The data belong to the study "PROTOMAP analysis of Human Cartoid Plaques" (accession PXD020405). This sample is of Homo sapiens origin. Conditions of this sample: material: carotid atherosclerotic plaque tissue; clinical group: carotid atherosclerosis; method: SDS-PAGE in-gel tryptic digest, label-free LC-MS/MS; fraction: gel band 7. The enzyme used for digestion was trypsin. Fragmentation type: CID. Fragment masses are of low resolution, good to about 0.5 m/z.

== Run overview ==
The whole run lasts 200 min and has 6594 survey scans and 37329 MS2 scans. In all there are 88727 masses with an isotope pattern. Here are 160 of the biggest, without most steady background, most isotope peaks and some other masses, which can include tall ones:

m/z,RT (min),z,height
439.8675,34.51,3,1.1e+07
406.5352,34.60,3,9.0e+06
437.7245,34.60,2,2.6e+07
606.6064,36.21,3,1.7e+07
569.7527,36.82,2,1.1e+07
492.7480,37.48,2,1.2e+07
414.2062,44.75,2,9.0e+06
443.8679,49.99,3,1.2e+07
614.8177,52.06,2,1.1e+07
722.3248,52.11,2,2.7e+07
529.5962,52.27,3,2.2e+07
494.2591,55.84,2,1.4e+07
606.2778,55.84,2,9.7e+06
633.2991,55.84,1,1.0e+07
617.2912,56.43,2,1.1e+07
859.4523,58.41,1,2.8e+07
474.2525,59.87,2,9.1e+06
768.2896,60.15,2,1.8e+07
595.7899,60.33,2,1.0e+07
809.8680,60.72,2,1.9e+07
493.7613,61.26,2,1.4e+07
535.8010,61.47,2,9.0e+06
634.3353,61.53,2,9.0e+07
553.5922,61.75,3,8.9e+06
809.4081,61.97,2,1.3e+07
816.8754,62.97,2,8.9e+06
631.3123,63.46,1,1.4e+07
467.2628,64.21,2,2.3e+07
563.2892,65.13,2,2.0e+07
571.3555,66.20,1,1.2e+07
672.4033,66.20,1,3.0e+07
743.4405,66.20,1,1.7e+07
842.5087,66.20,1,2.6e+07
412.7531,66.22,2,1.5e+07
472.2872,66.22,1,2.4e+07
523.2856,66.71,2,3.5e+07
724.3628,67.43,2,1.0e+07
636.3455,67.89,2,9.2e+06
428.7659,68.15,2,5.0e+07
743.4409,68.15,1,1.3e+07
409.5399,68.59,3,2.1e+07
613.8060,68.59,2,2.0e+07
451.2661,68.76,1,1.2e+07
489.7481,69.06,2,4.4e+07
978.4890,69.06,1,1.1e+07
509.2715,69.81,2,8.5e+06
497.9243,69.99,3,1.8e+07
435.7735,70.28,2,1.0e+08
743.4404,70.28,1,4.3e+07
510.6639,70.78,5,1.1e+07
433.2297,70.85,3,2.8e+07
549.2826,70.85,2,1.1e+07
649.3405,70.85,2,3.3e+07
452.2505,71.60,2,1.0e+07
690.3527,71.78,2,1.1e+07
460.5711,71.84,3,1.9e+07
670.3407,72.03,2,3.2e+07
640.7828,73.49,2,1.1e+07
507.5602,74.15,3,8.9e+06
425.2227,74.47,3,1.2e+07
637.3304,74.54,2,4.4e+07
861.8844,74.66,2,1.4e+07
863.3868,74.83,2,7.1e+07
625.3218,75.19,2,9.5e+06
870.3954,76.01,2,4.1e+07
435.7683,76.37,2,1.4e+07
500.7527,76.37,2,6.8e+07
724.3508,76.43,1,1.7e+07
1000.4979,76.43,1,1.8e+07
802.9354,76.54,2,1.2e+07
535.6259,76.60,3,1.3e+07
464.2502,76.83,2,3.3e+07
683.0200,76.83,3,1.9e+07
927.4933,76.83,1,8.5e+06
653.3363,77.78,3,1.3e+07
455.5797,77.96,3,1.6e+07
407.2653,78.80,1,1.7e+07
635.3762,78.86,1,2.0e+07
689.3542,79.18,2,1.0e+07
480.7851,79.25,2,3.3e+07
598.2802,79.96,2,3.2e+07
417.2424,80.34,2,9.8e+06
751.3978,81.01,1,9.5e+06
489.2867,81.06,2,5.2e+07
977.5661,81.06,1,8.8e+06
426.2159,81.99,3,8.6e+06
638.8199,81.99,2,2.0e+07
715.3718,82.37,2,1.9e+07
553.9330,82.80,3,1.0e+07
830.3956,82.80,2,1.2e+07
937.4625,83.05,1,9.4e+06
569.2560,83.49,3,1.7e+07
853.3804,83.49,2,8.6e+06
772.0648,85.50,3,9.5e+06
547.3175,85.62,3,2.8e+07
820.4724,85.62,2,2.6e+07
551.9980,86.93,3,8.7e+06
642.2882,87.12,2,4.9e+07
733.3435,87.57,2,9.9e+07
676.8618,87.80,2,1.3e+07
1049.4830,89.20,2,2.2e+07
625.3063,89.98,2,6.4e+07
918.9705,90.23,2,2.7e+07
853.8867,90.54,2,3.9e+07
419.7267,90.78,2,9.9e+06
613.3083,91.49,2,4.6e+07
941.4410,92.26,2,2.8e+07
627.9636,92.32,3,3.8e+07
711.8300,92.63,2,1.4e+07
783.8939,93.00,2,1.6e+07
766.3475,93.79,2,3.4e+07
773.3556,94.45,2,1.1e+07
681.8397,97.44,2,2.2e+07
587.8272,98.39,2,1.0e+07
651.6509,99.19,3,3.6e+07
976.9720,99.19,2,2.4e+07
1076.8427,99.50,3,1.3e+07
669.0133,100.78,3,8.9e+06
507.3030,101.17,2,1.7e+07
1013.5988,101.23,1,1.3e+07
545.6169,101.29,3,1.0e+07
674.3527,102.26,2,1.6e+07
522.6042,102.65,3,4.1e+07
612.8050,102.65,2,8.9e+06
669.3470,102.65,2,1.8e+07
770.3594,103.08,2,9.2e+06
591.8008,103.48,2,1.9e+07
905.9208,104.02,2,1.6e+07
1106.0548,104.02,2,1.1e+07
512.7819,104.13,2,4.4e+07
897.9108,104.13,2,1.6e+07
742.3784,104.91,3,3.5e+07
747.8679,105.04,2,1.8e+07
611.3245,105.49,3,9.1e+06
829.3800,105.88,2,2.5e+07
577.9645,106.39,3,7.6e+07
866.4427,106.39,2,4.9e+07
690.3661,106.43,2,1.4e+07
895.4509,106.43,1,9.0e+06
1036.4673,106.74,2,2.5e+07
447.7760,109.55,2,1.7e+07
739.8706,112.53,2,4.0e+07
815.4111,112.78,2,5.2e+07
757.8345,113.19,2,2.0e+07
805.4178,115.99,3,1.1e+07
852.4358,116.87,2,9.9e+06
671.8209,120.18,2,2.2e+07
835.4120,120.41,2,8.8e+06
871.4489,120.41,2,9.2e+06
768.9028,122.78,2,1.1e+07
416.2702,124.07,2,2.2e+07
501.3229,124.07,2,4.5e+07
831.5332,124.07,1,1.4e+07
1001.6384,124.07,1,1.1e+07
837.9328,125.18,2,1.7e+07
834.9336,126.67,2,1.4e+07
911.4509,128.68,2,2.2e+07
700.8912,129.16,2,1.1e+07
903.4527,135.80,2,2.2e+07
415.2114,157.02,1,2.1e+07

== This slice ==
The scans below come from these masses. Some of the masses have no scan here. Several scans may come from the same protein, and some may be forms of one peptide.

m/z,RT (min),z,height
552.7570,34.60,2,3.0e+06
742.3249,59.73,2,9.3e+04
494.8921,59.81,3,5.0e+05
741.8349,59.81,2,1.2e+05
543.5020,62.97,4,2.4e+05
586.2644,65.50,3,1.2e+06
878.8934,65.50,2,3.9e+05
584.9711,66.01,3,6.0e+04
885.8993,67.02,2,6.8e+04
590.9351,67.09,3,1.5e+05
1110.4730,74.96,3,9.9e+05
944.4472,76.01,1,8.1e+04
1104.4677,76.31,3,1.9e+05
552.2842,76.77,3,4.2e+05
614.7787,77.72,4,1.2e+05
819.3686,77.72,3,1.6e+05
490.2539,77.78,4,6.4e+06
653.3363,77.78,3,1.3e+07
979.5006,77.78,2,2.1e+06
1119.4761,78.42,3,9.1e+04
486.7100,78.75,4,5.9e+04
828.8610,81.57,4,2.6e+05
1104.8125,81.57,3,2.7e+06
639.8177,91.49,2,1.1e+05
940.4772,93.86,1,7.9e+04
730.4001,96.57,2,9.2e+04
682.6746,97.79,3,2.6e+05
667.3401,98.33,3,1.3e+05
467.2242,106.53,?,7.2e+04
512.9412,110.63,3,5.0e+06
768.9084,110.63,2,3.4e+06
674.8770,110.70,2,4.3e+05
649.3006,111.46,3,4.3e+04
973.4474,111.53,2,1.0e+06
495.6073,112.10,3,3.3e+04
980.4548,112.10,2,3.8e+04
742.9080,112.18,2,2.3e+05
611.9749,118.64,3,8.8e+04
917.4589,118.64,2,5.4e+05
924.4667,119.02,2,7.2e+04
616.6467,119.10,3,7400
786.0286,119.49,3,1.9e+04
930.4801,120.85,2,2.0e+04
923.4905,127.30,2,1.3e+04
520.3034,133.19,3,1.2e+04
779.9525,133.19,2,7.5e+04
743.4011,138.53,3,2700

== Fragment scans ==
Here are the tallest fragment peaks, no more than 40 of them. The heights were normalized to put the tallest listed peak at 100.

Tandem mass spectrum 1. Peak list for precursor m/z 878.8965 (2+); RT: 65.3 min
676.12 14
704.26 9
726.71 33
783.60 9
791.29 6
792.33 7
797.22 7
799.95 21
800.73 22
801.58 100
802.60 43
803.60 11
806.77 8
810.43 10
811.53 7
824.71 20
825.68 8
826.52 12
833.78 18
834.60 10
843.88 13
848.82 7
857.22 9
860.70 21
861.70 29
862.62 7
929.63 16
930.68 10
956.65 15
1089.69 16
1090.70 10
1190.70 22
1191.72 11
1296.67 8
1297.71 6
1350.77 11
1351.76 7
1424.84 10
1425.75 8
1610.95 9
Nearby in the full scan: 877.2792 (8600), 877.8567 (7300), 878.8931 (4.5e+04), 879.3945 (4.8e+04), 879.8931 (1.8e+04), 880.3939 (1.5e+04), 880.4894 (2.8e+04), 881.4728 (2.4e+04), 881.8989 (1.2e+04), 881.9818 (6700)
Proposed sequence: ASFTC(cam)TC(cam)KPGWQGEK (very high)
Ions assigned:
m/z 801.58: y7
m/z 929.63: y8
m/z 1089.69: y9
m/z 1190.70: y10
m/z 1350.77: y11
m/z 676.12: y11(2+)
m/z 726.71: y12(2+)
m/z 799.95: y13(2+)
m/z 956.65: b8
m/z 1296.67: b11
m/z 1424.84: b12
m/z 1610.95: b14
m/z 783.60: y7-H2O
m/z 810.43: b7-H2O
m/z 802.60: y7 M+1
m/z 930.68: y8 M+1
m/z 1090.70: y9 M+1
m/z 1191.72: y10 M+1
m/z 1297.71: b11 M+1
m/z 1351.76: y11 M+1
m/z 1425.75: b12 M+1

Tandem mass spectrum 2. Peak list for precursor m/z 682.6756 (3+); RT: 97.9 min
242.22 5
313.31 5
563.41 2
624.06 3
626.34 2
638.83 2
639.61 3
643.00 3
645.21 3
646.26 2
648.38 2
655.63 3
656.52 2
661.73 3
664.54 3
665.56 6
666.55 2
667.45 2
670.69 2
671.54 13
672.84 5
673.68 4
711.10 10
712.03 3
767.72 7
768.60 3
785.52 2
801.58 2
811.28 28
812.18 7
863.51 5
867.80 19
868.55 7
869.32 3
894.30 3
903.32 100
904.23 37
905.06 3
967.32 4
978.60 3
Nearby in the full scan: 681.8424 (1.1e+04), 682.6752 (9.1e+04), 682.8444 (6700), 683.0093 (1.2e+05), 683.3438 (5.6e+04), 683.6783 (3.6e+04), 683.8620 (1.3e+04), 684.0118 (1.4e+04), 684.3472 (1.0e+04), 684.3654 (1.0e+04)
Proposed sequence: IQALSLC(pam)SDQQSHLEFR (very low)
Ions assigned:
m/z 624.06: y10(2+)
m/z 711.10: y11(2+)
m/z 811.28: y13(2+)
m/z 867.80: y14(2+)
m/z 903.32: y15(2+)
m/z 242.22: b2
m/z 313.31: b3
m/z 626.34: b6

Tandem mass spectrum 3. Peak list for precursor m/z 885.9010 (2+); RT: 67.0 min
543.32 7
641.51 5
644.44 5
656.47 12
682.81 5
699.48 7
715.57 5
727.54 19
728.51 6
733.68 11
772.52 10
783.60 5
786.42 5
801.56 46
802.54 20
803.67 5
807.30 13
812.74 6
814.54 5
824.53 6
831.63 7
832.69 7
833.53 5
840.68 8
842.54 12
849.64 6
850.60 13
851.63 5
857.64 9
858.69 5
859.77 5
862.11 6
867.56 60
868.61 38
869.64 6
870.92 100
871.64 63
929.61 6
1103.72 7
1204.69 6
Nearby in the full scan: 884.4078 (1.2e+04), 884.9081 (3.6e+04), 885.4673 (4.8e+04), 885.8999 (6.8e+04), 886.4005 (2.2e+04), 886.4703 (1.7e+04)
Compared with scan 1, this peptide measures about 14.01 Da heavier. The peaks in common include scan 1's y7 and y8. Moved by the same mass, divided by the ion's charge: that scan's y9 to 1103.72, y10 to 1204.69, y12(2+) to 733.68, y13(2+) to 807.30.
Proposed sequence: ASFTC(cam)TC(pam)KPGWQGEK (high)
Ions assigned:
m/z 801.56: y7
m/z 929.61: y8
m/z 1103.72: y9
m/z 1204.69: y10
m/z 733.68: y12(2+)
m/z 807.30: y13(2+)
m/z 850.60: y14(2+)
m/z 842.54: b7
m/z 783.60: y7-H2O
m/z 824.53: b7-H2O
m/z 814.54: a7
m/z 802.54: y7 M+1

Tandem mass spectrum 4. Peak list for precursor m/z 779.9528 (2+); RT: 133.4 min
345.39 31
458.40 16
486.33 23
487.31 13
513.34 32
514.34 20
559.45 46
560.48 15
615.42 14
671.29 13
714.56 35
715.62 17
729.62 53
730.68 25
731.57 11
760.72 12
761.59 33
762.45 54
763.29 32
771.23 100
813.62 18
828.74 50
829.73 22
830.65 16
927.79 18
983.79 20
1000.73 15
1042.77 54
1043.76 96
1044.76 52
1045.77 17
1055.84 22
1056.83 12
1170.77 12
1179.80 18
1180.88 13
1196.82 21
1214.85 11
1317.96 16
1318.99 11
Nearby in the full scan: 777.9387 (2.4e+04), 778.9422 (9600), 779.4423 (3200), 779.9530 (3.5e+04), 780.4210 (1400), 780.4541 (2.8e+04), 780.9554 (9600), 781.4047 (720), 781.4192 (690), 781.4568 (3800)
Proposed sequence: QLFDQVVK(ac)TIGLR (high)
Ions assigned:
m/z 345.39: y3
m/z 458.40: y4
m/z 559.45: y5
m/z 729.62: y6
m/z 828.74: y7
m/z 927.79: y8
m/z 1055.84: y9
m/z 1170.77: y10
m/z 1317.96: y11
m/z 1000.73: b8
m/z 1214.85: b10
m/z 486.33: b4-H2O
m/z 615.42: b5-NH3
m/z 813.62: b7-NH3
m/z 1196.82: b10-H2O
m/z 771.23: prec-H2O(2+)
m/z 560.48: y5 M+1
m/z 730.68: y6 M+1
m/z 829.73: y7 M+1
m/z 1056.83: y9 M+1
m/z 1318.99: y11 M+1

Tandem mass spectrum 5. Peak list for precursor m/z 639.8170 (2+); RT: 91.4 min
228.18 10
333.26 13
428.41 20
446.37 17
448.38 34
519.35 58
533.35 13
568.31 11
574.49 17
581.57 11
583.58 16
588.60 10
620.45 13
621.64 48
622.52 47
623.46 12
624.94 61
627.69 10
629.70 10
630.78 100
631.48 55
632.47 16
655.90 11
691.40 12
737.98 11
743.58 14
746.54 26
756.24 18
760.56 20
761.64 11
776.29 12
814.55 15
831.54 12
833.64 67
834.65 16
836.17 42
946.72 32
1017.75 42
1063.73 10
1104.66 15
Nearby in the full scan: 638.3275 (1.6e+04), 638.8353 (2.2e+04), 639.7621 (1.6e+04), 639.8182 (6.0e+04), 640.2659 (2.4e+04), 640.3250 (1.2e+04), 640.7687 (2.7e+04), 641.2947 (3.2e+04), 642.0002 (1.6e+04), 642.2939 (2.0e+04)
Proposed sequence: SC(pam)ALSNLAC(cam)IR (moderate)
Ions assigned:
m/z 448.38: y3
m/z 519.35: y4
m/z 632.47: y5
m/z 746.54: y6
m/z 833.64: y7
m/z 946.72: y8
m/z 1017.75: y9
m/z 333.26: b3
m/z 446.37: b4
m/z 533.35: b5
m/z 760.56: b7
m/z 831.54: b8
m/z 1104.66: b10
m/z 428.41: b4-H2O
m/z 814.55: b8-NH3
m/z 630.78: prec-H2O(2+)
m/z 761.64: b7 M+1
m/z 834.65: y7 M+1

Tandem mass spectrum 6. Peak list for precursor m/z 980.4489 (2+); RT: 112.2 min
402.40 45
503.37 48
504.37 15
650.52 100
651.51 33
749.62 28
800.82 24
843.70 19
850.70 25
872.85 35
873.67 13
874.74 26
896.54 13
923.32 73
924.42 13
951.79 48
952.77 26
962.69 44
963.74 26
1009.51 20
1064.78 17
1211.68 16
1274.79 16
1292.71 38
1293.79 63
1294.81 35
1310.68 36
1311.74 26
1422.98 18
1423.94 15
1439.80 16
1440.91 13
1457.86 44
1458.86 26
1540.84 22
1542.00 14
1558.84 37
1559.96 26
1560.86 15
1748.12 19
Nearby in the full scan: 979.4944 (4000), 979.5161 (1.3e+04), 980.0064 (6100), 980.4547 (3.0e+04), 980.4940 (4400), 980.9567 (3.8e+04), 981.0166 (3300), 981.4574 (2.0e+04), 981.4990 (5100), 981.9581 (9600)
Proposed sequence: unidentified

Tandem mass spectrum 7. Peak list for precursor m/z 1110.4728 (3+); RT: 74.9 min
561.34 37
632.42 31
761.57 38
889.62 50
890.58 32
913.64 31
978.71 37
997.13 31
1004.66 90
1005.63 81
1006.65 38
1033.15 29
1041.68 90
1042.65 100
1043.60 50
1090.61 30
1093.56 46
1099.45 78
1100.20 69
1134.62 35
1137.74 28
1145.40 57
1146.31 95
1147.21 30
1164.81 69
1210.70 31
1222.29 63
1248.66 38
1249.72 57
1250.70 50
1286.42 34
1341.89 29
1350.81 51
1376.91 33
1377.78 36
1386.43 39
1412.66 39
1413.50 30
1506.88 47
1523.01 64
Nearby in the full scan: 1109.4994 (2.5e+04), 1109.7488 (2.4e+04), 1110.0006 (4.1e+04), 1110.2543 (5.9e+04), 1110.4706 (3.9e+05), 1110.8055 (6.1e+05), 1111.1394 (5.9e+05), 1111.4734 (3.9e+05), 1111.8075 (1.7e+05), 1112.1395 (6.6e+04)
Proposed sequence: TAM(ox)STPHVAEPAENEQDEQDEN(deam)GAEASADLR (high)
Ions assigned:
m/z 561.34: y5
m/z 632.42: y6
m/z 761.57: y7
m/z 889.62: y9
m/z 1004.66: y10
m/z 1248.66: y12
m/z 1145.40: y21(2+)
m/z 1099.45: b20(2+)
m/z 1249.72: b23(2+)
m/z 1041.68: b19(2+) or b10
m/z 890.58: y9 M+1

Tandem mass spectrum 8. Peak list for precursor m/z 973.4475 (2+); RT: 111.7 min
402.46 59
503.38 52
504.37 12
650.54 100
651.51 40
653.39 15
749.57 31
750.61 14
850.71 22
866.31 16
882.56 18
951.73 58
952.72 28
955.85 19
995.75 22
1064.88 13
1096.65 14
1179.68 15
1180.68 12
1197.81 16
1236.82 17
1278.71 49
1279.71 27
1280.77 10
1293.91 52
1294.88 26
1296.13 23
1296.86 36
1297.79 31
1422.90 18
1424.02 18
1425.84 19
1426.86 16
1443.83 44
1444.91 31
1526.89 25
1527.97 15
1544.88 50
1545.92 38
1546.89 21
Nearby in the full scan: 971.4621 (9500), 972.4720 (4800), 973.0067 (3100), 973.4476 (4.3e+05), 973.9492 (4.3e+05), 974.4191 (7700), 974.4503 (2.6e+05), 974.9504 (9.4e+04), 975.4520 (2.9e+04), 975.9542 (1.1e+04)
Proposed sequence: DTC(cam)FEGGDITTVFTPSAK (very high)
Ions assigned:
m/z 402.46: y4
m/z 503.38: y5
m/z 650.54: y6
m/z 749.57: y7
m/z 850.71: y8
m/z 951.73: y9
m/z 1064.88: y10
m/z 1236.82: y12
m/z 1293.91: y13
m/z 1422.90: y14
m/z 653.39: b5
m/z 882.56: b8
m/z 1096.65: b10
m/z 1197.81: b11
m/z 1296.86: b12
m/z 1443.83: b13
m/z 1544.88: b14
m/z 1278.71: b12-H2O
m/z 1425.84: b13-H2O
m/z 1526.89: b14-H2O
m/z 1179.68: b11-H2O or y11
m/z 504.37: y5 M+1
m/z 651.51: y6 M+1
m/z 750.61: y7 M+1
m/z 952.72: y9 M+1
m/z 1279.71: b12-H2O M+1
m/z 1294.88: y13 M+1
m/z 1297.79: b12 M+1
m/z 1424.02: y14 M+1
m/z 1426.86: b13-H2O M+1
m/z 1444.91: b13 M+1
m/z 1527.97: b14-H2O M+1
m/z 1545.92: b14 M+1

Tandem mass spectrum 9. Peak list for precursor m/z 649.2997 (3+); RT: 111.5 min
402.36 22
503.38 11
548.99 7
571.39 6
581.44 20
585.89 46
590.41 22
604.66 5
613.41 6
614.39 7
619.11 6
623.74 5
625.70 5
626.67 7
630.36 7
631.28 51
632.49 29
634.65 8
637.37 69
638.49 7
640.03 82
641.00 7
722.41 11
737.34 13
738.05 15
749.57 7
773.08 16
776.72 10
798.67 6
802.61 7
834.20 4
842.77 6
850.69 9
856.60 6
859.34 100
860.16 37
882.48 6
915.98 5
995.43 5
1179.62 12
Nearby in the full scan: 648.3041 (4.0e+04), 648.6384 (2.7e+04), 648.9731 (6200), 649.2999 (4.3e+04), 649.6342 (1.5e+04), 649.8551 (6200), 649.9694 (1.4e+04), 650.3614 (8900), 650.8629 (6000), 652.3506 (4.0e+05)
Same neutral mass as scan 8, in a different charge state and at about the same time. Shared peaks include scan 8's b8, y4, y5, y7 and y8.
Proposed sequence: DTC(cam)FEGGDITTVFTPSAK (very high)
Ions assigned:
m/z 402.36: y4
m/z 503.38: y5
m/z 749.57: y7
m/z 850.69: y8
m/z 619.11: y12(2+)
m/z 915.98: y17(2+)
m/z 882.48: b8
m/z 995.43: b9
m/z 548.99: b10(2+)
m/z 722.41: b13(2+)
m/z 773.08: b14(2+)
m/z 581.44: y11-H2O(2+)
m/z 776.72: y15-H2O(2+)
m/z 640.03: b12-H2O(2+)
m/z 590.41: y11(2+) or b11-H2O(2+)
m/z 1179.62: y11 or b11-H2O

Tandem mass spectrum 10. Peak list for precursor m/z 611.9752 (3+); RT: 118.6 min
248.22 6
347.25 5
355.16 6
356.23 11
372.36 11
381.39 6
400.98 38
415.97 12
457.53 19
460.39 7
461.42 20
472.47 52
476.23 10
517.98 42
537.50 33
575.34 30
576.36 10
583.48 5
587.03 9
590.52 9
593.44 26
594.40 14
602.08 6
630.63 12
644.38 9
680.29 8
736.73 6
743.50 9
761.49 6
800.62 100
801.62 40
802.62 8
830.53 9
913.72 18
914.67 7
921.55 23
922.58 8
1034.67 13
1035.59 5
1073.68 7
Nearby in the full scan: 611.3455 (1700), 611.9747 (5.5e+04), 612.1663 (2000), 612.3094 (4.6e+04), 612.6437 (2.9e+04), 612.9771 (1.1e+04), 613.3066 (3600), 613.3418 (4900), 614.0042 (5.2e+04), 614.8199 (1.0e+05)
Proposed sequence: SC(cam)EVVSVC(cam)LPLNLDTK (very high)
Ions assigned:
m/z 590.52: y5
m/z 800.62: y7
m/z 400.98: y7(2+)
m/z 913.72: y8
m/z 457.53: y8(2+)
m/z 1073.68: y9
m/z 537.50: y9(2+)
m/z 587.03: y10(2+)
m/z 630.63: y11(2+)
m/z 575.34: b5
m/z 761.49: b7
m/z 381.39: b7(2+)
m/z 921.55: b8
m/z 461.42: b8(2+)
m/z 1034.67: b9
m/z 517.98: b9(2+)
m/z 736.73: b13(2+)
m/z 644.38: b6-H2O
m/z 743.50: b7-H2O
m/z 476.23: b4 or y4
m/z 680.29: y12(2+) or b12(2+)
m/z 576.36: b5 M+1
m/z 801.62: y7 M+1
m/z 914.67: y8 M+1
m/z 922.58: b8 M+1
m/z 1035.59: b9 M+1

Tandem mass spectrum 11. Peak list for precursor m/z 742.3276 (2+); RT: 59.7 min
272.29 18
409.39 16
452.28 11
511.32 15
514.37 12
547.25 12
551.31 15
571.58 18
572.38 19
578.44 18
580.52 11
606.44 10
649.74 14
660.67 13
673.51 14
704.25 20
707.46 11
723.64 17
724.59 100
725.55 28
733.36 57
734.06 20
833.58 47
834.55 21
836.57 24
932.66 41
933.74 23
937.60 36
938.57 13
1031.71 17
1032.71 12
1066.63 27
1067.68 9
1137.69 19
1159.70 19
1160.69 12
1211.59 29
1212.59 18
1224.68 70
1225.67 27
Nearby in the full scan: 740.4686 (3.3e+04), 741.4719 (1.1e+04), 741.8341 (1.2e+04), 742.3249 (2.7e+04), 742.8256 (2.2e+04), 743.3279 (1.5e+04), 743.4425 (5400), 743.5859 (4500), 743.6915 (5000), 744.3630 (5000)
Proposed sequence: YC(cam)QVVC(cam)TYHPR as its M+1 isotope (low) / YC(cam)Q(deam)VVC(cam)TYHPR (very low)
The 1 Da shift has two readings: isotope or deamidation.
Ions assigned (best match):
m/z 272.29: y2
m/z 409.39: y3
m/z 572.38: y4
m/z 673.51: y5
m/z 833.58: y6
m/z 932.66: y7
m/z 1031.71: y8
m/z 1159.70: y9
m/z 580.52: y9(2+)
m/z 660.67: y10(2+)
m/z 452.28: b3
m/z 551.31: b4
m/z 1211.59: b9
m/z 606.44: b9(2+)
m/z 571.58: y9-H2O(2+)
m/z 834.55: y6 M+1
m/z 933.74: y7 M+1
m/z 1032.71: y8 M+1
m/z 1160.69: y9 M+1
m/z 1212.59: b9 M+1

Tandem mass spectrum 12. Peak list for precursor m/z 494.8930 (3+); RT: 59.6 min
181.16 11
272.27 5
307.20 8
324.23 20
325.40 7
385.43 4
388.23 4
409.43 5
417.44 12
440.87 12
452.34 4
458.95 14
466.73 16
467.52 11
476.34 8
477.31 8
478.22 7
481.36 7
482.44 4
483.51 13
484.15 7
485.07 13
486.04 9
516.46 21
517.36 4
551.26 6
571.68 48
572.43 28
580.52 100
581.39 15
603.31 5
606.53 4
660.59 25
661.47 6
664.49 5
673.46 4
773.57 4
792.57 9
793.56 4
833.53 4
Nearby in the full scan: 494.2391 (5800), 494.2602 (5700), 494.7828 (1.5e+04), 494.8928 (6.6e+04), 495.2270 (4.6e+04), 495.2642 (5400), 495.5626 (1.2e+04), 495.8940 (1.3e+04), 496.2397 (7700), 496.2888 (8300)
Proposed sequence: YC(cam)QVVC(cam)TYHPR (very high)
Ions assigned:
m/z 272.27: y2
m/z 409.43: y3
m/z 673.46: y5
m/z 833.53: y6
m/z 417.44: y6(2+)
m/z 466.73: y7(2+)
m/z 516.46: y8(2+)
m/z 580.52: y9(2+)
m/z 660.59: y10(2+)
m/z 440.87: y10(3+)
m/z 324.23: b2
m/z 452.34: b3
m/z 551.26: b4
m/z 606.53: b9(2+)
m/z 571.68: y9-H2O(2+) or y9-NH3(2+)

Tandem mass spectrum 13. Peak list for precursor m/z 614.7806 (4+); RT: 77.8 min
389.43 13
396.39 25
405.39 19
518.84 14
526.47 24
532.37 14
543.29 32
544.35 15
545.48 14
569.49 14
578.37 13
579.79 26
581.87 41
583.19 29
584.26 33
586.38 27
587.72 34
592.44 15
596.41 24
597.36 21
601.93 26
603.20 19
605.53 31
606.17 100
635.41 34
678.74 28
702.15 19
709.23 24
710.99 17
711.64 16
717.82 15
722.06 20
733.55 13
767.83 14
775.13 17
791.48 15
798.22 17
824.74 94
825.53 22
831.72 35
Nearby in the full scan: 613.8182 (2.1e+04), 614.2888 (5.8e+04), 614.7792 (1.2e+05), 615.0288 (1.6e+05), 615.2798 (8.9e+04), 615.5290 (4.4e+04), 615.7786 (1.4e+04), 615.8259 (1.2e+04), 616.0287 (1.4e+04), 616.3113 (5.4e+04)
Proposed sequence: DC(cam)KDVDEC(cam)SLKPSIC(pam)GTAVC(cam)K (low)
Ions assigned:
m/z 578.37: y5
m/z 635.41: y6
m/z 405.39: y7(2+)
m/z 798.22: y14(2+)
m/z 767.83: b13(2+)
m/z 824.74: b14(2+)

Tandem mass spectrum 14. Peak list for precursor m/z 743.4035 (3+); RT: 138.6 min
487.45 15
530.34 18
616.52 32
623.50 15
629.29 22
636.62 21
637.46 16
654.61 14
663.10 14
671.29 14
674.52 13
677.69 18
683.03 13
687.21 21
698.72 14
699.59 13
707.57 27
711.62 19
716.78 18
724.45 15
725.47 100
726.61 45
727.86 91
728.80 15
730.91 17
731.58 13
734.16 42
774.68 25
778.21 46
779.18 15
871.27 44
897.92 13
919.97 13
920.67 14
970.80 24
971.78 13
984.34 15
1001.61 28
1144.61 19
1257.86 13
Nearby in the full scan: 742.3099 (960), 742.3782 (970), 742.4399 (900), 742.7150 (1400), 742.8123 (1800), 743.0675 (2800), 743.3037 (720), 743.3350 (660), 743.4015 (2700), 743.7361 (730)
Proposed sequence: AATSRLRSQVQALDDEVGALK (low)
Ions assigned:
m/z 616.52: y6
m/z 731.58: y7
m/z 1257.86: y12
m/z 629.29: y12(2+)
m/z 727.86: y14-H2O(2+)
m/z 683.03: b13-H2O(2+)
m/z 487.45: y5 or b5
m/z 871.27: b16(2+) or y16(2+)

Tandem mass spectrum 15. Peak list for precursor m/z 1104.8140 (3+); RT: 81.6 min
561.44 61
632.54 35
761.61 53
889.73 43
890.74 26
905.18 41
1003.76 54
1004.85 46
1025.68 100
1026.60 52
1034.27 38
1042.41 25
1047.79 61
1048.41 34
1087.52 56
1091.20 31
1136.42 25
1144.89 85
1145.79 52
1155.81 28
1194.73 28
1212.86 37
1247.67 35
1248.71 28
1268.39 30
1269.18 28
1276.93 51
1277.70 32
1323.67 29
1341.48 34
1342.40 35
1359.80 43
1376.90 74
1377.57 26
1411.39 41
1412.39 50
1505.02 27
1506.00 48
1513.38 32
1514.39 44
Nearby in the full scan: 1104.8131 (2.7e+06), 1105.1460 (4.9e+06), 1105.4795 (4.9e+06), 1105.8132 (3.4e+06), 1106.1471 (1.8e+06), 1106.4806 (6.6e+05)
Against scan 7, the neutral mass is about 16.98 Da lighter. Recurring here: that scan's y5, y6, y7 and y9. Moved by the same mass, divided by the ion's charge: scan 7's b20(2+) to 1091.20.
Proposed sequence: TAMSTPHVAEPAENEQDEQDENGAEASADLR (high)
Ions assigned:
m/z 561.44: y5
m/z 632.54: y6
m/z 761.61: y7
m/z 889.73: y9
m/z 1003.76: y10
m/z 1247.67: y12
m/z 1144.89: y21(2+)
m/z 1411.39: y26(2+)
m/z 1047.79: y29(3+)
m/z 1025.68: b10
m/z 905.18: b17(2+)
m/z 1091.20: b20(2+)
m/z 1155.81: b21(2+)
m/z 1212.86: b22(2+)
m/z 1276.93: b24(2+)
m/z 1341.48: b25(2+)
m/z 1376.90: b26(2+)
m/z 1513.38: b29(2+)
m/z 1136.42: y21-NH3(2+)
m/z 890.74: y9 M+1
m/z 1026.60: b10 M+1
m/z 1248.71: y12 M+1

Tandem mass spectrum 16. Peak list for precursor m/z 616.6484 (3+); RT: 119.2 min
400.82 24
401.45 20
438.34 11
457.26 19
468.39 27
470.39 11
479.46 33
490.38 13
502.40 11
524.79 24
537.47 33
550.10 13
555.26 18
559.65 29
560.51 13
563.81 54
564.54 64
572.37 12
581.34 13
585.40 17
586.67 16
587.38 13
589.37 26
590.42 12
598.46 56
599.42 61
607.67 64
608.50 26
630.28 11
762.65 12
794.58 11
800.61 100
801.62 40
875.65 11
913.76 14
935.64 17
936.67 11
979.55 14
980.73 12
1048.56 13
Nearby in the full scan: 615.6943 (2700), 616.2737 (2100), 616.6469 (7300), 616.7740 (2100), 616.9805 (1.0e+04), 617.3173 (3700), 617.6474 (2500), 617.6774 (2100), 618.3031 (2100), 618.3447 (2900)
Proposed sequence: SC(cam)E(me)VVSVC(cam)LPLNLDTK (low)
Ions assigned:
m/z 800.61: y7
m/z 913.76: y8
m/z 537.47: y9(2+)
m/z 490.38: b4
m/z 589.37: b5
m/z 935.64: b8
m/z 468.39: b8(2+)
m/z 1048.56: b9
m/z 524.79: b9(2+)
m/z 564.54: b10-H2O(2+)
m/z 572.37: y5-H2O or b5-NH3
m/z 630.28: b11(2+) or y11(2+)
m/z 801.62: y7 M+1
m/z 936.67: b8 M+1

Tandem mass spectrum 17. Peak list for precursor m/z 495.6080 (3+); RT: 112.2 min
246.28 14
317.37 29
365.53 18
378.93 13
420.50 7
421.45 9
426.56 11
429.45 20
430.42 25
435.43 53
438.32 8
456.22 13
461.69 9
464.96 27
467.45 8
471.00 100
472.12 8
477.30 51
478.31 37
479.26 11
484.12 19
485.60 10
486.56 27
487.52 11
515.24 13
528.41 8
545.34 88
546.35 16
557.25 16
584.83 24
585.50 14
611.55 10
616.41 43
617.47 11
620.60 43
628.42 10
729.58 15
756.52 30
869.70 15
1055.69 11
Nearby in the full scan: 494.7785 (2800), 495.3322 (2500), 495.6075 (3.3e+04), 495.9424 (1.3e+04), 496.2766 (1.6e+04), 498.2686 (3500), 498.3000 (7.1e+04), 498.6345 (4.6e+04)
Proposed sequence: VDQLTAQLADLAAR (very high)
Ions assigned:
m/z 246.28: y2
m/z 317.37: y3
m/z 430.42: y4
m/z 545.34: y5
m/z 616.41: y6
m/z 729.58: y7
m/z 365.53: y7(2+)
m/z 429.45: y8(2+)
m/z 464.96: y9(2+)
m/z 515.24: y10(2+)
m/z 557.25: b5
m/z 628.42: b6
m/z 756.52: b7
m/z 378.93: b7(2+)
m/z 869.70: b8
m/z 435.43: b8(2+)
m/z 471.00: b9(2+)
m/z 1055.69: b10
m/z 584.83: b11(2+)
m/z 620.60: b12(2+)
m/z 420.50: y8-H2O(2+)
m/z 438.32: b4-H2O
m/z 426.56: b8-H2O(2+)
m/z 611.55: b12-H2O(2+) or b6-NH3
m/z 546.35: y5 M+1
m/z 617.47: y6 M+1

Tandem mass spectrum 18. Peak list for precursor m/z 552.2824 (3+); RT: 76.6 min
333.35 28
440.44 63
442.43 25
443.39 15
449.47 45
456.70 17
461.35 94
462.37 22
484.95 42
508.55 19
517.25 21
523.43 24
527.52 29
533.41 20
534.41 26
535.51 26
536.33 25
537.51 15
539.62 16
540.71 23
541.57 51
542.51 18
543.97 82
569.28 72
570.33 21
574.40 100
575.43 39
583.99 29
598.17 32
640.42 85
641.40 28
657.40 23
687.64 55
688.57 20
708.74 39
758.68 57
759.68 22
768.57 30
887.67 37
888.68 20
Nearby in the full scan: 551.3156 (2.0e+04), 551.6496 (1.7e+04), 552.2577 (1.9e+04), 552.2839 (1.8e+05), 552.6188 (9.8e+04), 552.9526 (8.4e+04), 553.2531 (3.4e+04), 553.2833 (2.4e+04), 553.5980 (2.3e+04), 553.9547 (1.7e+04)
Proposed sequence: QE(-h2o)AEEAKEALLQASR (low) / QEAEE(-h2o)AKEALLQASR (very low) / QEAE(-h2o)EAKEALLQASR (very low)
Localization is not certain.
Ions assigned (best match):
m/z 333.35: y3
m/z 461.35: y4
m/z 574.40: y5
m/z 687.64: y6
m/z 758.68: y7
m/z 887.67: y8
m/z 508.55: y9(2+)
m/z 543.97: y10(2+)
m/z 708.74: y13(2+)
m/z 569.28: b5
m/z 640.42: b6
m/z 768.57: b7
m/z 449.47: b8(2+)
m/z 484.95: b9(2+)
m/z 541.57: b10(2+)
m/z 598.17: b11(2+)
m/z 440.44: b4 or b8-H2O(2+)
m/z 462.37: y4 M+1
m/z 570.33: b5 M+1
m/z 575.43: y5 M+1
m/z 641.40: b6 M+1
m/z 688.57: y6 M+1
m/z 759.68: y7 M+1
m/z 888.68: y8 M+1

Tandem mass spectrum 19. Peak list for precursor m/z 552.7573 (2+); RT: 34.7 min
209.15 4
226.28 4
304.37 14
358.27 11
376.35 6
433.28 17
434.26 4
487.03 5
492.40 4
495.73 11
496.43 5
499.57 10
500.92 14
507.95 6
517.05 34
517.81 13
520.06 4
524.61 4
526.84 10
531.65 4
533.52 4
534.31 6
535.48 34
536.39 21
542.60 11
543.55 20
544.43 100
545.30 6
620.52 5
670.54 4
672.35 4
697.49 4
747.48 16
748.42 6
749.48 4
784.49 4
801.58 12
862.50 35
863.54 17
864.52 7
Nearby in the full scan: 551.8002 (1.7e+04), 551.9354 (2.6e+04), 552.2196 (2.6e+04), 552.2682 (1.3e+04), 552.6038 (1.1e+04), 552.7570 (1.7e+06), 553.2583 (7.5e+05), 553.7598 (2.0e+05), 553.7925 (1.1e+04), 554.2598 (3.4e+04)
Proposed sequence: NKDQWEER (very high)
Ions assigned:
m/z 304.37: y2
m/z 433.28: y3
m/z 747.48: y5
m/z 862.50: y6
m/z 495.73: y7(2+)
m/z 358.27: b3
m/z 672.35: b5
m/z 801.58: b6
m/z 226.28: b2-NH3
m/z 784.49: b6-NH3
m/z 434.26: y3 M+1
m/z 748.42: y5 M+1
m/z 863.54: y6 M+1

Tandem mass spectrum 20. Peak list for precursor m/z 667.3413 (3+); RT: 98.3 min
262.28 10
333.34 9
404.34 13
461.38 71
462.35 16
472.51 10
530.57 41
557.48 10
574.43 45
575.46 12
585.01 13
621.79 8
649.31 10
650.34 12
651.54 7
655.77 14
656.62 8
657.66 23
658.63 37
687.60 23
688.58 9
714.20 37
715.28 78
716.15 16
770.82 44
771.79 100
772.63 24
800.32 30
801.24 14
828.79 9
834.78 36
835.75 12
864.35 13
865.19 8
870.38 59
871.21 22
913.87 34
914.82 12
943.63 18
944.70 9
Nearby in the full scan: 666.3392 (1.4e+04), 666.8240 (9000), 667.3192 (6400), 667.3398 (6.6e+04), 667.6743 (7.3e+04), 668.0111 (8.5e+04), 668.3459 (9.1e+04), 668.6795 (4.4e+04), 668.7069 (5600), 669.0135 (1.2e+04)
Proposed sequence: unassigned

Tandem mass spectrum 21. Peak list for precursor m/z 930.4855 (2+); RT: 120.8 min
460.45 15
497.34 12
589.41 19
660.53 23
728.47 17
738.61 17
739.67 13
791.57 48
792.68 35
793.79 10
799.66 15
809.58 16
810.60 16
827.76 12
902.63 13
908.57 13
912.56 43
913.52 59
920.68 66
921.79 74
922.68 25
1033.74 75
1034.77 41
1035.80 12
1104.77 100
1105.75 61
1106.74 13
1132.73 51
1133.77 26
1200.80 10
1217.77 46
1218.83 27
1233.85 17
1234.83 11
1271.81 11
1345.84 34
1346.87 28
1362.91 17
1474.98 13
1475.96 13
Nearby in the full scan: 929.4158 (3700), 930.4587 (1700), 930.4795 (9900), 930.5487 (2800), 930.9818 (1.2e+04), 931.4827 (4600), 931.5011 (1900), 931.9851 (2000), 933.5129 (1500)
Proposed sequence: (fo)-KTQEQLALEMAELTAR (moderate)
Ions assigned:
m/z 460.45: y4
m/z 589.41: y5
m/z 660.53: y6
m/z 791.57: y7
m/z 920.68: y8
m/z 1033.74: y9
m/z 1104.77: y10
m/z 1217.77: y11
m/z 1345.84: y12
m/z 1474.98: y13
m/z 827.76: b7
m/z 1271.81: b11
m/z 902.63: y8-H2O
m/z 497.34: b4-H2O
m/z 738.61: b6-H2O
m/z 809.58: b7-H2O
m/z 810.60: b7-NH3
m/z 728.47: a6
m/z 1200.80: b10 or y11-NH3
m/z 921.79: prec-H2O(2+)
m/z 1034.77: y9 M+1
m/z 1105.75: y10 M+1
m/z 1218.83: y11 M+1
m/z 1346.87: y12 M+1
m/z 1475.96: y13 M+1

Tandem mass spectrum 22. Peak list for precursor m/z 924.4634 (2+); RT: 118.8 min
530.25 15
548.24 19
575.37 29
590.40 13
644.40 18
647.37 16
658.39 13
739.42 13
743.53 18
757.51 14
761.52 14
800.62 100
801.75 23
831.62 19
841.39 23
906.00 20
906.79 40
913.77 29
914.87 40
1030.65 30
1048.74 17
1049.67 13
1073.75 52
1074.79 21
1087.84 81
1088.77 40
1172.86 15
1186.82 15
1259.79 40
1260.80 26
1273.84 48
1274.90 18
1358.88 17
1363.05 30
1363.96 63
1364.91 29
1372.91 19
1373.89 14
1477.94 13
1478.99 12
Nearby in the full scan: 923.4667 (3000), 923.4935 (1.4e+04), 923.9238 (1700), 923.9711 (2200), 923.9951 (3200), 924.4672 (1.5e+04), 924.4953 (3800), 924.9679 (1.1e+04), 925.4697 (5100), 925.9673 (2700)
Proposed sequence: SC(cam)EVVSVC(pam)LPLNLDTK (low)
Ions assigned:
m/z 590.40: y5
m/z 800.62: y7
m/z 913.77: y8
m/z 1087.84: y9
m/z 1186.82: y10
m/z 1273.84: y11
m/z 1372.91: y12
m/z 575.37: b5
m/z 761.52: b7
m/z 1048.74: b9
m/z 644.40: b6-H2O
m/z 743.53: b7-H2O
m/z 1030.65: b9-H2O
m/z 801.75: y7 M+1
m/z 1049.67: b9 M+1
m/z 1088.77: y9 M+1
m/z 1274.90: y11 M+1
m/z 1373.89: y12 M+1

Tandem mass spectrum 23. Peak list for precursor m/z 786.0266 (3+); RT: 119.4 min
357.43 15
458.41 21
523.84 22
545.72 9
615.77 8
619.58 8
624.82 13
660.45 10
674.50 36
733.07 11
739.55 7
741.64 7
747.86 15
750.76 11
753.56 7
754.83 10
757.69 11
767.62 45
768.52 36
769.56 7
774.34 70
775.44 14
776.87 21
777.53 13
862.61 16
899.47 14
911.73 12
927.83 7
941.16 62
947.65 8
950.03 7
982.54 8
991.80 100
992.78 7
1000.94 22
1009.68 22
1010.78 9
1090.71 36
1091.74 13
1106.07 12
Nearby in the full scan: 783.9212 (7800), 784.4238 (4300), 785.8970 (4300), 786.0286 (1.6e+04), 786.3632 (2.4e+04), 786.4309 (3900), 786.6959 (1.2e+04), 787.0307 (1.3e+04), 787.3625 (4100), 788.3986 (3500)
Proposed sequence: M(ox)QEAMT(-h2o)QEVSDVFSDTTTPIK (very low) / M(ox)QEAMTQE(-h2o)VSDVFSDTTTPIK (very low) / M(ox)QE(-h2o)AMTQEVSDVFSDTTTPIK (very low)
Localization is not certain.
Ions assigned (best match):
m/z 357.43: y3
m/z 458.41: y4
m/z 660.45: y6
m/z 862.61: y8
m/z 1009.68: y9
m/z 941.16: y17(2+)
m/z 523.84: b9(2+)
m/z 624.82: b11(2+)
m/z 674.50: b12(2+)
m/z 747.86: b13(2+)
m/z 899.47: b16(2+)
m/z 950.03: b17(2+)
m/z 615.77: b11-H2O(2+)
m/z 991.80: b18-H2O(2+)
m/z 1010.78: y9 M+1

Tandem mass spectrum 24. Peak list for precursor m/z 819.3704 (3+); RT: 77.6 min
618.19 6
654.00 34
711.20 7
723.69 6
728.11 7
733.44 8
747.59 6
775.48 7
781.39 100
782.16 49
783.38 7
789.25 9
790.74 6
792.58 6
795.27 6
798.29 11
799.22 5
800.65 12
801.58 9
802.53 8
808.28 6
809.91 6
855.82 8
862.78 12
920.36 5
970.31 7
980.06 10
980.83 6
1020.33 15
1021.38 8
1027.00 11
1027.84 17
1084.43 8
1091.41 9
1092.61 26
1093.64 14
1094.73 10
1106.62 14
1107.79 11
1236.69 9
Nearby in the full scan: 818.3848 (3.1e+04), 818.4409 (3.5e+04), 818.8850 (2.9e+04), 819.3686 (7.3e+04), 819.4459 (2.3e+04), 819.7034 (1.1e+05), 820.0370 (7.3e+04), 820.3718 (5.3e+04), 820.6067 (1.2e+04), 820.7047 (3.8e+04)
Proposed sequence: DC(cam)KDVDEC(pam)SLKPSIC(cam)GTAVC(cam)K (very low)
Ions assigned:
m/z 1092.61: y10
m/z 711.20: y13(2+)
m/z 798.29: y14(2+)
m/z 862.78: y15(2+)
m/z 920.36: y16(2+)
m/z 1027.00: y18(2+)
m/z 1091.41: y19(2+)
m/z 781.39: y20(3+)
m/z 733.44: b6
m/z 1236.69: b10
m/z 789.25: y14-H2O(2+)
m/z 1106.62: b9-NH3
m/z 1093.64: y10 M+1
m/z 1107.79: b9-NH3 M+1

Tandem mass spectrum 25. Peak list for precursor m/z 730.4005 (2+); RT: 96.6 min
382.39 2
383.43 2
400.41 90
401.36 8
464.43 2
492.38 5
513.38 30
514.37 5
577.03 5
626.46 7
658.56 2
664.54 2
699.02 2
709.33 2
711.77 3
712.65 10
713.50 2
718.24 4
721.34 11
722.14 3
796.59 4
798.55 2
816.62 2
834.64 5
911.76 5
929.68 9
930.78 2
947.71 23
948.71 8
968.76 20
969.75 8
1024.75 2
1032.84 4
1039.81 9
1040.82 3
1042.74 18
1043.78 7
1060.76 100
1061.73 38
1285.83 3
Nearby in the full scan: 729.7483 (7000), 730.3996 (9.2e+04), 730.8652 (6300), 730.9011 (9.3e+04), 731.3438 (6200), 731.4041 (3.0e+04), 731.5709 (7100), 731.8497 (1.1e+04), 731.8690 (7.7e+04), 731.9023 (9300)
Proposed sequence: SGYLAGDK(ac)LLPQR (high)
Ions assigned:
m/z 400.41: y3
m/z 513.38: y4
m/z 626.46: y5
m/z 796.59: y6
m/z 911.76: y7
m/z 968.76: y8
m/z 1039.81: y9
m/z 577.03: y10(2+)
m/z 658.56: y11(2+)
m/z 492.38: b5
m/z 664.54: b7
m/z 834.64: b8
m/z 947.71: b9
m/z 1060.76: b10
m/z 1285.83: b12
m/z 382.39: y3-H2O
m/z 816.62: b8-H2O
m/z 929.68: b9-H2O
m/z 1042.74: b10-H2O
m/z 464.43: a5
m/z 1032.84: a10
m/z 721.34: prec-H2O(2+)
m/z 401.36: y3 M+1
m/z 514.37: y4 M+1
m/z 930.78: b9-H2O M+1
m/z 948.71: b9 M+1
m/z 969.75: y8 M+1
m/z 1040.82: y9 M+1
m/z 1061.73: b10 M+1

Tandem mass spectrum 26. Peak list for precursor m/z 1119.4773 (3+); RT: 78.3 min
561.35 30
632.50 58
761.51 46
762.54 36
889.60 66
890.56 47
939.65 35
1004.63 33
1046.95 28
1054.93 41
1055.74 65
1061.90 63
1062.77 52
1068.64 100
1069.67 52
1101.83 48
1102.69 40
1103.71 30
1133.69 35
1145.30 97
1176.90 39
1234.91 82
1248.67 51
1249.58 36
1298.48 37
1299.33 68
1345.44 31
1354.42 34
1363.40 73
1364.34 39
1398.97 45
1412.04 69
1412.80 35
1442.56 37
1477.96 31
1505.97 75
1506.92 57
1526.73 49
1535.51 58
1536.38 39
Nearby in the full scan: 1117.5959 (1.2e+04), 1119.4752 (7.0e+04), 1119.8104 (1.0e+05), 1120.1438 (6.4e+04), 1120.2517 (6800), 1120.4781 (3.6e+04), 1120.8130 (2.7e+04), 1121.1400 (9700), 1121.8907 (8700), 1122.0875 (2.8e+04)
Proposed sequence: (fo)-TAM(ox)STPHVAEPAENEQDEQDENGAEASADLR (very low) / TAM(ox)S(fo)TPHVAEPAENEQDEQDENGAEASADLR (very low)
Localization is not certain.
Ions assigned (best match):
m/z 561.35: y5
m/z 632.50: y6
m/z 761.51: y7
m/z 889.60: y9
m/z 1055.74: b19(2+)
m/z 1234.91: b22(2+)
m/z 1298.48: b24(2+)
m/z 1363.40: b25(2+)
m/z 1398.97: b26(2+)
m/z 1442.56: b27(2+)
m/z 1477.96: b28(2+)
m/z 1535.51: b29(2+)
m/z 890.56: y9 M+1

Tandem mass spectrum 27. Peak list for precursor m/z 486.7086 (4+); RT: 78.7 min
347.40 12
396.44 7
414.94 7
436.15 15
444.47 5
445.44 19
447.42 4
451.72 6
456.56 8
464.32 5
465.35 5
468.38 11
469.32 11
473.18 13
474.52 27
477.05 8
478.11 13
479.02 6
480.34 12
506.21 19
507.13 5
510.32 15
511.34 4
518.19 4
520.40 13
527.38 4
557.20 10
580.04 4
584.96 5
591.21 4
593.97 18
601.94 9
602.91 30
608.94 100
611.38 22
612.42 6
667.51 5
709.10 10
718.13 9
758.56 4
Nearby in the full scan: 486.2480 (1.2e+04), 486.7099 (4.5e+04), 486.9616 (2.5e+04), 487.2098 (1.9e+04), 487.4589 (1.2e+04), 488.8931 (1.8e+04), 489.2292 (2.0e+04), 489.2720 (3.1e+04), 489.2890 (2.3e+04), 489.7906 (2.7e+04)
Proposed sequence: C(pam)TDDVHC(cam)HFFTYATR (moderate)
Ions assigned:
m/z 510.32: y4
m/z 611.38: y5
m/z 758.56: y6
m/z 601.94: y9(2+)
m/z 506.21: b4
m/z 451.72: b7(2+)
m/z 520.40: b8(2+)
m/z 593.97: b9(2+)
m/z 667.51: b10(2+)
m/z 718.13: b11(2+)
m/z 347.40: y3 or b8(3+)
m/z 557.20: y13(3+) or b13(3+)
m/z 507.13: b4 M+1
m/z 511.34: y4 M+1
m/z 612.42: y5 M+1

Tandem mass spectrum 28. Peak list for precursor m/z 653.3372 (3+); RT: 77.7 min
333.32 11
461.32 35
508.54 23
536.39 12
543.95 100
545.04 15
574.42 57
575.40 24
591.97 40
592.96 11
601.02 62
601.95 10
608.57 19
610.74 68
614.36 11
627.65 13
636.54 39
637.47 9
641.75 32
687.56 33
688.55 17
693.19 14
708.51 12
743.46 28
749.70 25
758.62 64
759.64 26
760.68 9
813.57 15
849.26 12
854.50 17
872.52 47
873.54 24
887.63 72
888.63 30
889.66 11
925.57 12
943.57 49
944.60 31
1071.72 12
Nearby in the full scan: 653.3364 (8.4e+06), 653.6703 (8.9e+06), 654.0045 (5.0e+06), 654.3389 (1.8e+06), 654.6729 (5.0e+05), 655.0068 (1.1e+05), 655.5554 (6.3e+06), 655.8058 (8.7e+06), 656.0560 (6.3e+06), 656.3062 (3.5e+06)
Proposed sequence: ERQEAEEAKEALLQASR (very high)
Ions assigned:
m/z 333.32: y3
m/z 461.32: y4
m/z 574.42: y5
m/z 687.56: y6
m/z 758.62: y7
m/z 887.63: y8
m/z 508.54: y9(2+)
m/z 543.95: y10(2+)
m/z 608.57: y11(2+)
m/z 708.51: y13(2+)
m/z 610.74: y16(3+)
m/z 614.36: b5
m/z 743.46: b6
m/z 872.52: b7
m/z 943.57: b8
m/z 1071.72: b9
m/z 536.39: b9(2+)
m/z 601.02: b10(2+)
m/z 636.54: b11(2+)
m/z 693.19: b12(2+)
m/z 749.70: b13(2+)
m/z 813.57: b14(2+)
m/z 849.26: b15(2+)
m/z 854.50: b7-H2O
m/z 925.57: b8-H2O
m/z 591.97: b10-H2O(2+)
m/z 627.65: b11-H2O(2+)
m/z 575.40: y5 M+1
m/z 688.55: y6 M+1
m/z 759.64: y7 M+1
m/z 873.54: b7 M+1
m/z 888.63: y8 M+1
m/z 944.60: b8 M+1

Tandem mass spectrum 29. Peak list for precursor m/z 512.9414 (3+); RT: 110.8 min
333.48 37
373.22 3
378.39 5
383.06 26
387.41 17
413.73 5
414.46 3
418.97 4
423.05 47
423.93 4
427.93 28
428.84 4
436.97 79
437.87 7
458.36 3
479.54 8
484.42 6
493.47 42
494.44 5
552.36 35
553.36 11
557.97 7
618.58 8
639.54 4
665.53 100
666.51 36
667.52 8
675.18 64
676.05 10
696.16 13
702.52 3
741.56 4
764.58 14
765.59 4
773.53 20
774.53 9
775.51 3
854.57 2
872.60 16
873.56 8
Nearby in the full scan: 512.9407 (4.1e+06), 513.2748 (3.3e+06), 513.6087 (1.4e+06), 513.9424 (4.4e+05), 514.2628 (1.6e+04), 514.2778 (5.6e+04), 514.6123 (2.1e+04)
Proposed sequence: GMLREDAVLEYLK (very high)
Ions assigned:
m/z 552.36: y4
m/z 665.53: y5
m/z 333.48: y5(2+)
m/z 764.58: y6
m/z 383.06: y6(2+)
m/z 618.58: y10(2+)
m/z 675.18: y11(2+)
m/z 458.36: b4
m/z 702.52: b6
m/z 773.53: b7
m/z 387.41: b7(2+)
m/z 872.60: b8
m/z 436.97: b8(2+)
m/z 493.47: b9(2+)
m/z 557.97: b10(2+)
m/z 639.54: b11(2+)
m/z 696.16: b12(2+)
m/z 854.57: b8-H2O
m/z 427.93: b8-H2O(2+)
m/z 553.36: y4 M+1
m/z 666.51: y5 M+1
m/z 765.59: y6 M+1
m/z 774.53: b7 M+1
m/z 873.56: b8 M+1

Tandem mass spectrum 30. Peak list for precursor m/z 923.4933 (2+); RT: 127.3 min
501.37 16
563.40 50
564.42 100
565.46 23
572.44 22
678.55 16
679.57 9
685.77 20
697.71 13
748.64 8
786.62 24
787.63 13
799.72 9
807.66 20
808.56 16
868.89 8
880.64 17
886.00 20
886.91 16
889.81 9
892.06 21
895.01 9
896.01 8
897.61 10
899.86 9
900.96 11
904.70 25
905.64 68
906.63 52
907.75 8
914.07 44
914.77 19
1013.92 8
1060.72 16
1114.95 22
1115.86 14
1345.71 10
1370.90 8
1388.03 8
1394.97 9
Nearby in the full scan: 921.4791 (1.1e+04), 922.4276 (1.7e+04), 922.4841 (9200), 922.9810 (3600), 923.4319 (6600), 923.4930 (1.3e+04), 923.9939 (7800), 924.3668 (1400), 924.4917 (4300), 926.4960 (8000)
Proposed sequence: SELEC(pam)VTNITLANVIR (moderate)
Ions assigned:
m/z 501.37: y4
m/z 572.44: y5
m/z 786.62: y7
m/z 899.86: y8
m/z 1013.92: y9
m/z 1114.95: y10
m/z 1388.03: y12
m/z 1060.72: b9
m/z 1345.71: b12
m/z 1370.90: y12-NH3
m/z 685.77: y6 or y12-H2O(2+)
m/z 914.07: prec-H2O(2+)
m/z 787.63: y7 M+1
m/z 1115.86: y10 M+1

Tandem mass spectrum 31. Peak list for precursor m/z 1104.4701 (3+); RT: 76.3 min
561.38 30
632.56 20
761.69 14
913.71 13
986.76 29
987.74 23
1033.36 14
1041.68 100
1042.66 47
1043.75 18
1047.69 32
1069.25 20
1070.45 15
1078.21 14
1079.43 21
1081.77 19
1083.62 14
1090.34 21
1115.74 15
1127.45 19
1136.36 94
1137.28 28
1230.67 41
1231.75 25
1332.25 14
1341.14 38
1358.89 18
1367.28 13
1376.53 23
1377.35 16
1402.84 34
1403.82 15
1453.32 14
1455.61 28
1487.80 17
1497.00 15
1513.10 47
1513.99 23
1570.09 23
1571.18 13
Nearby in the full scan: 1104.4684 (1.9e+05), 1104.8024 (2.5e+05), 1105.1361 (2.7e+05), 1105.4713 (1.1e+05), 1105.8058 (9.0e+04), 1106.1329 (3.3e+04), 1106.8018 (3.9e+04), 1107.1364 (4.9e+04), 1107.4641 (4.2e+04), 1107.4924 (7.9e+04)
Against scan 15, the neutral mass is about 1.03 Da lighter. Recurring here: scan 15's b26(2+), b29(2+), y5, y6 and y7.
Proposed sequence: TAM(ox)STPHVAEPAENEQDEQDEN(-nh3)GAEASADLR (moderate)
Ions assigned:
m/z 561.38: y5
m/z 632.56: y6
m/z 761.69: y7
m/z 986.76: y10
m/z 1115.74: y11
m/z 1230.67: y12
m/z 1358.89: y13
m/z 1487.80: y14
m/z 1136.36: y21(2+)
m/z 1402.84: y26(2+)
m/z 1453.32: y27(2+)
m/z 1497.00: y28(2+)
m/z 1376.53: b26(2+)
m/z 1513.10: b29(2+)
m/z 1090.34: b20-H2O(2+)
m/z 1367.28: b26-H2O(2+)
m/z 1041.68: b10 or b19(2+)
m/z 1231.75: y12 M+1

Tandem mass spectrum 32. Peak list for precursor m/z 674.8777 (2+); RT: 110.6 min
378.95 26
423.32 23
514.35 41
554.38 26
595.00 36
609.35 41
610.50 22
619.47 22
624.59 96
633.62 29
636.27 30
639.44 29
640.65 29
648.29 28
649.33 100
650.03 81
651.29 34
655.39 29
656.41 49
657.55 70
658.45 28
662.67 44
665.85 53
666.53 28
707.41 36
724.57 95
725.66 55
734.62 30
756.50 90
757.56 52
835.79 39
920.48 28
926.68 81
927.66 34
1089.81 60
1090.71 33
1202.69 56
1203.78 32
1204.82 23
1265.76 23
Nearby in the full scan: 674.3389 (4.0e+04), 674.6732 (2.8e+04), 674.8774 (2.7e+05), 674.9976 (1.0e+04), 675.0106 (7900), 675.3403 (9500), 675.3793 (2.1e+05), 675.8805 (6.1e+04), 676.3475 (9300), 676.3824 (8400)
Proposed sequence: LREDAVLEYLK (very high)
Ions assigned:
m/z 423.32: y3
m/z 835.79: y7
m/z 514.35: b4
m/z 926.68: b8
m/z 1089.81: b9
m/z 1202.69: b10
m/z 927.66: b8 M+1
m/z 1090.71: b9 M+1
m/z 1203.78: b10 M+1

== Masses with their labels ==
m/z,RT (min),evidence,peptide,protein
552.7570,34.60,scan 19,NKDQWEER,MSN
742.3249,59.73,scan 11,YC(cam)QVVC(cam)TYHPR as its M+1 isotope (uncertain),"F11, if the peptide is right"
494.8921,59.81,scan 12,YC(cam)QVVC(cam)TYHPR,F11
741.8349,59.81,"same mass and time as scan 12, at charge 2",YC(cam)QVVC(cam)TYHPR,F11
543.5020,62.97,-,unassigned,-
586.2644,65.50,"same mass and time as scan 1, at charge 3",ASFTC(cam)TC(cam)KPGWQGEK,PROS1
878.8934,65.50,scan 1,ASFTC(cam)TC(cam)KPGWQGEK,PROS1
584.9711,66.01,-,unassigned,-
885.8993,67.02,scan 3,ASFTC(cam)TC(pam)KPGWQGEK,PROS1
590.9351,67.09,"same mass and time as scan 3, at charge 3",ASFTC(cam)TC(pam)KPGWQGEK,PROS1
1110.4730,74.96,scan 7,TAM(ox)STPHVAEPAENEQDEQDEN(deam)GAEASADLR,MSN
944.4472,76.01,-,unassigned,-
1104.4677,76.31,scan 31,TAM(ox)STPHVAEPAENEQDEQDEN(-nh3)GAEASADLR (uncertain),"MSN, if the peptide is right"
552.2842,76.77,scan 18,QE(-h2o)AEEAKEALLQASR (site uncertain),MSN
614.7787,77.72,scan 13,DC(cam)KDVDEC(cam)SLKPSIC(pam)GTAVC(cam)K (only a guess),"PROS1, if the peptide is right"
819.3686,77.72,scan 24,DC(cam)KDVDEC(pam)SLKPSIC(cam)GTAVC(cam)K (only a guess),"PROS1, if the peptide is right"
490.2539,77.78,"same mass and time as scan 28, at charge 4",ERQEAEEAKEALLQASR,MSN
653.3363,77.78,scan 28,ERQEAEEAKEALLQASR,MSN
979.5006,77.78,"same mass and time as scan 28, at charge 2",ERQEAEEAKEALLQASR,MSN
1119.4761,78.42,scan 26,(fo)-TAM(ox)STPHVAEPAENEQDEQDENGAEASADLR (only a guess),"MSN, if the peptide is right"
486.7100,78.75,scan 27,C(pam)TDDVHC(cam)HFFTYATR (uncertain),"F11, if the peptide is right"
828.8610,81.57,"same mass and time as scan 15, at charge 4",TAMSTPHVAEPAENEQDEQDENGAEASADLR,MSN
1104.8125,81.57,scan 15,TAMSTPHVAEPAENEQDEQDENGAEASADLR,MSN
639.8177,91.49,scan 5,SC(pam)ALSNLAC(cam)IR (uncertain),"F11, if the peptide is right"
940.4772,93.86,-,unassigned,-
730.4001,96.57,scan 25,SGYLAGDK(ac)LLPQR,MSN
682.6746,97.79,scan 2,IQALSLC(pam)SDQQSHLEFR (only a guess),"PROS1, if the peptide is right"
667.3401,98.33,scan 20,unassigned,-
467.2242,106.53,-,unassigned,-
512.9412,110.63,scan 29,GMLREDAVLEYLK,MSN
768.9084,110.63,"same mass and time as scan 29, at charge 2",GMLREDAVLEYLK,MSN
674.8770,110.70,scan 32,LREDAVLEYLK,MSN
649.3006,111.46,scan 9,DTC(cam)FEGGDITTVFTPSAK,F11
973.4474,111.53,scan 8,DTC(cam)FEGGDITTVFTPSAK,F11
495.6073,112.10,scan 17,VDQLTAQLADLAAR,VCL
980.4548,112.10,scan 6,unassigned,-
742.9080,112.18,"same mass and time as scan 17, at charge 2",VDQLTAQLADLAAR,VCL
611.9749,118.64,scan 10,SC(cam)EVVSVC(cam)LPLNLDTK,PROS1
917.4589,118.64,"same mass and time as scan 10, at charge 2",SC(cam)EVVSVC(cam)LPLNLDTK,PROS1
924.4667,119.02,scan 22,SC(cam)EVVSVC(pam)LPLNLDTK (only a guess),"PROS1, if the peptide is right"
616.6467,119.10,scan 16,SC(cam)E(me)VVSVC(cam)LPLNLDTK (only a guess),"PROS1, if the peptide is right"
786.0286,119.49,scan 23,M(ox)QEAMT(-h2o)QEVSDVFSDTTTPIK (only a guess),"VCL, if the peptide is right"
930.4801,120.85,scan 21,(fo)-KTQEQLALEMAELTAR (uncertain),"MSN, if the peptide is right"
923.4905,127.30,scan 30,SELEC(pam)VTNITLANVIR (uncertain),"WASF2, if the peptide is right"
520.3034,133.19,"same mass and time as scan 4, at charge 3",QLFDQVVK(ac)TIGLR,MSN (or a close relative)
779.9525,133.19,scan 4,QLFDQVVK(ac)TIGLR,MSN (or a close relative)
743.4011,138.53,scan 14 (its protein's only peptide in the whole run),AATSRLRSQVQALDDEVGALK (only a guess),"MMRN2, if the peptide is right (rests on one peptide)"

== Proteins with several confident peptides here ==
- Scans 1, 3 and 10: 2 peptides of Vitamin K-dependent protein S (PROS1, P07225). These scans cover residues 139-153 and 281-296 of its 676 residues. Scans 2, 13, 16, 22 and 24 may belong here too.
- Scans 4, 7, 15, 18, 19, 25, 28, 29 and 32: 8 peptides of Moesin (MSN, P26038). These scans cover residues 28-40, 144-156, 164-171, 181-193, 392-408 and 465-495 of its 577 residues. 1 of the peptides could also come from a close relative. Scans 21, 26 and 31 may belong here too.
- Scans 8, 9 and 12: 2 peptides of Coagulation factor XI (F11, P03951). These scans cover residues 27-55 of its 625 residues. Scans 5, 11 and 27 may belong here too.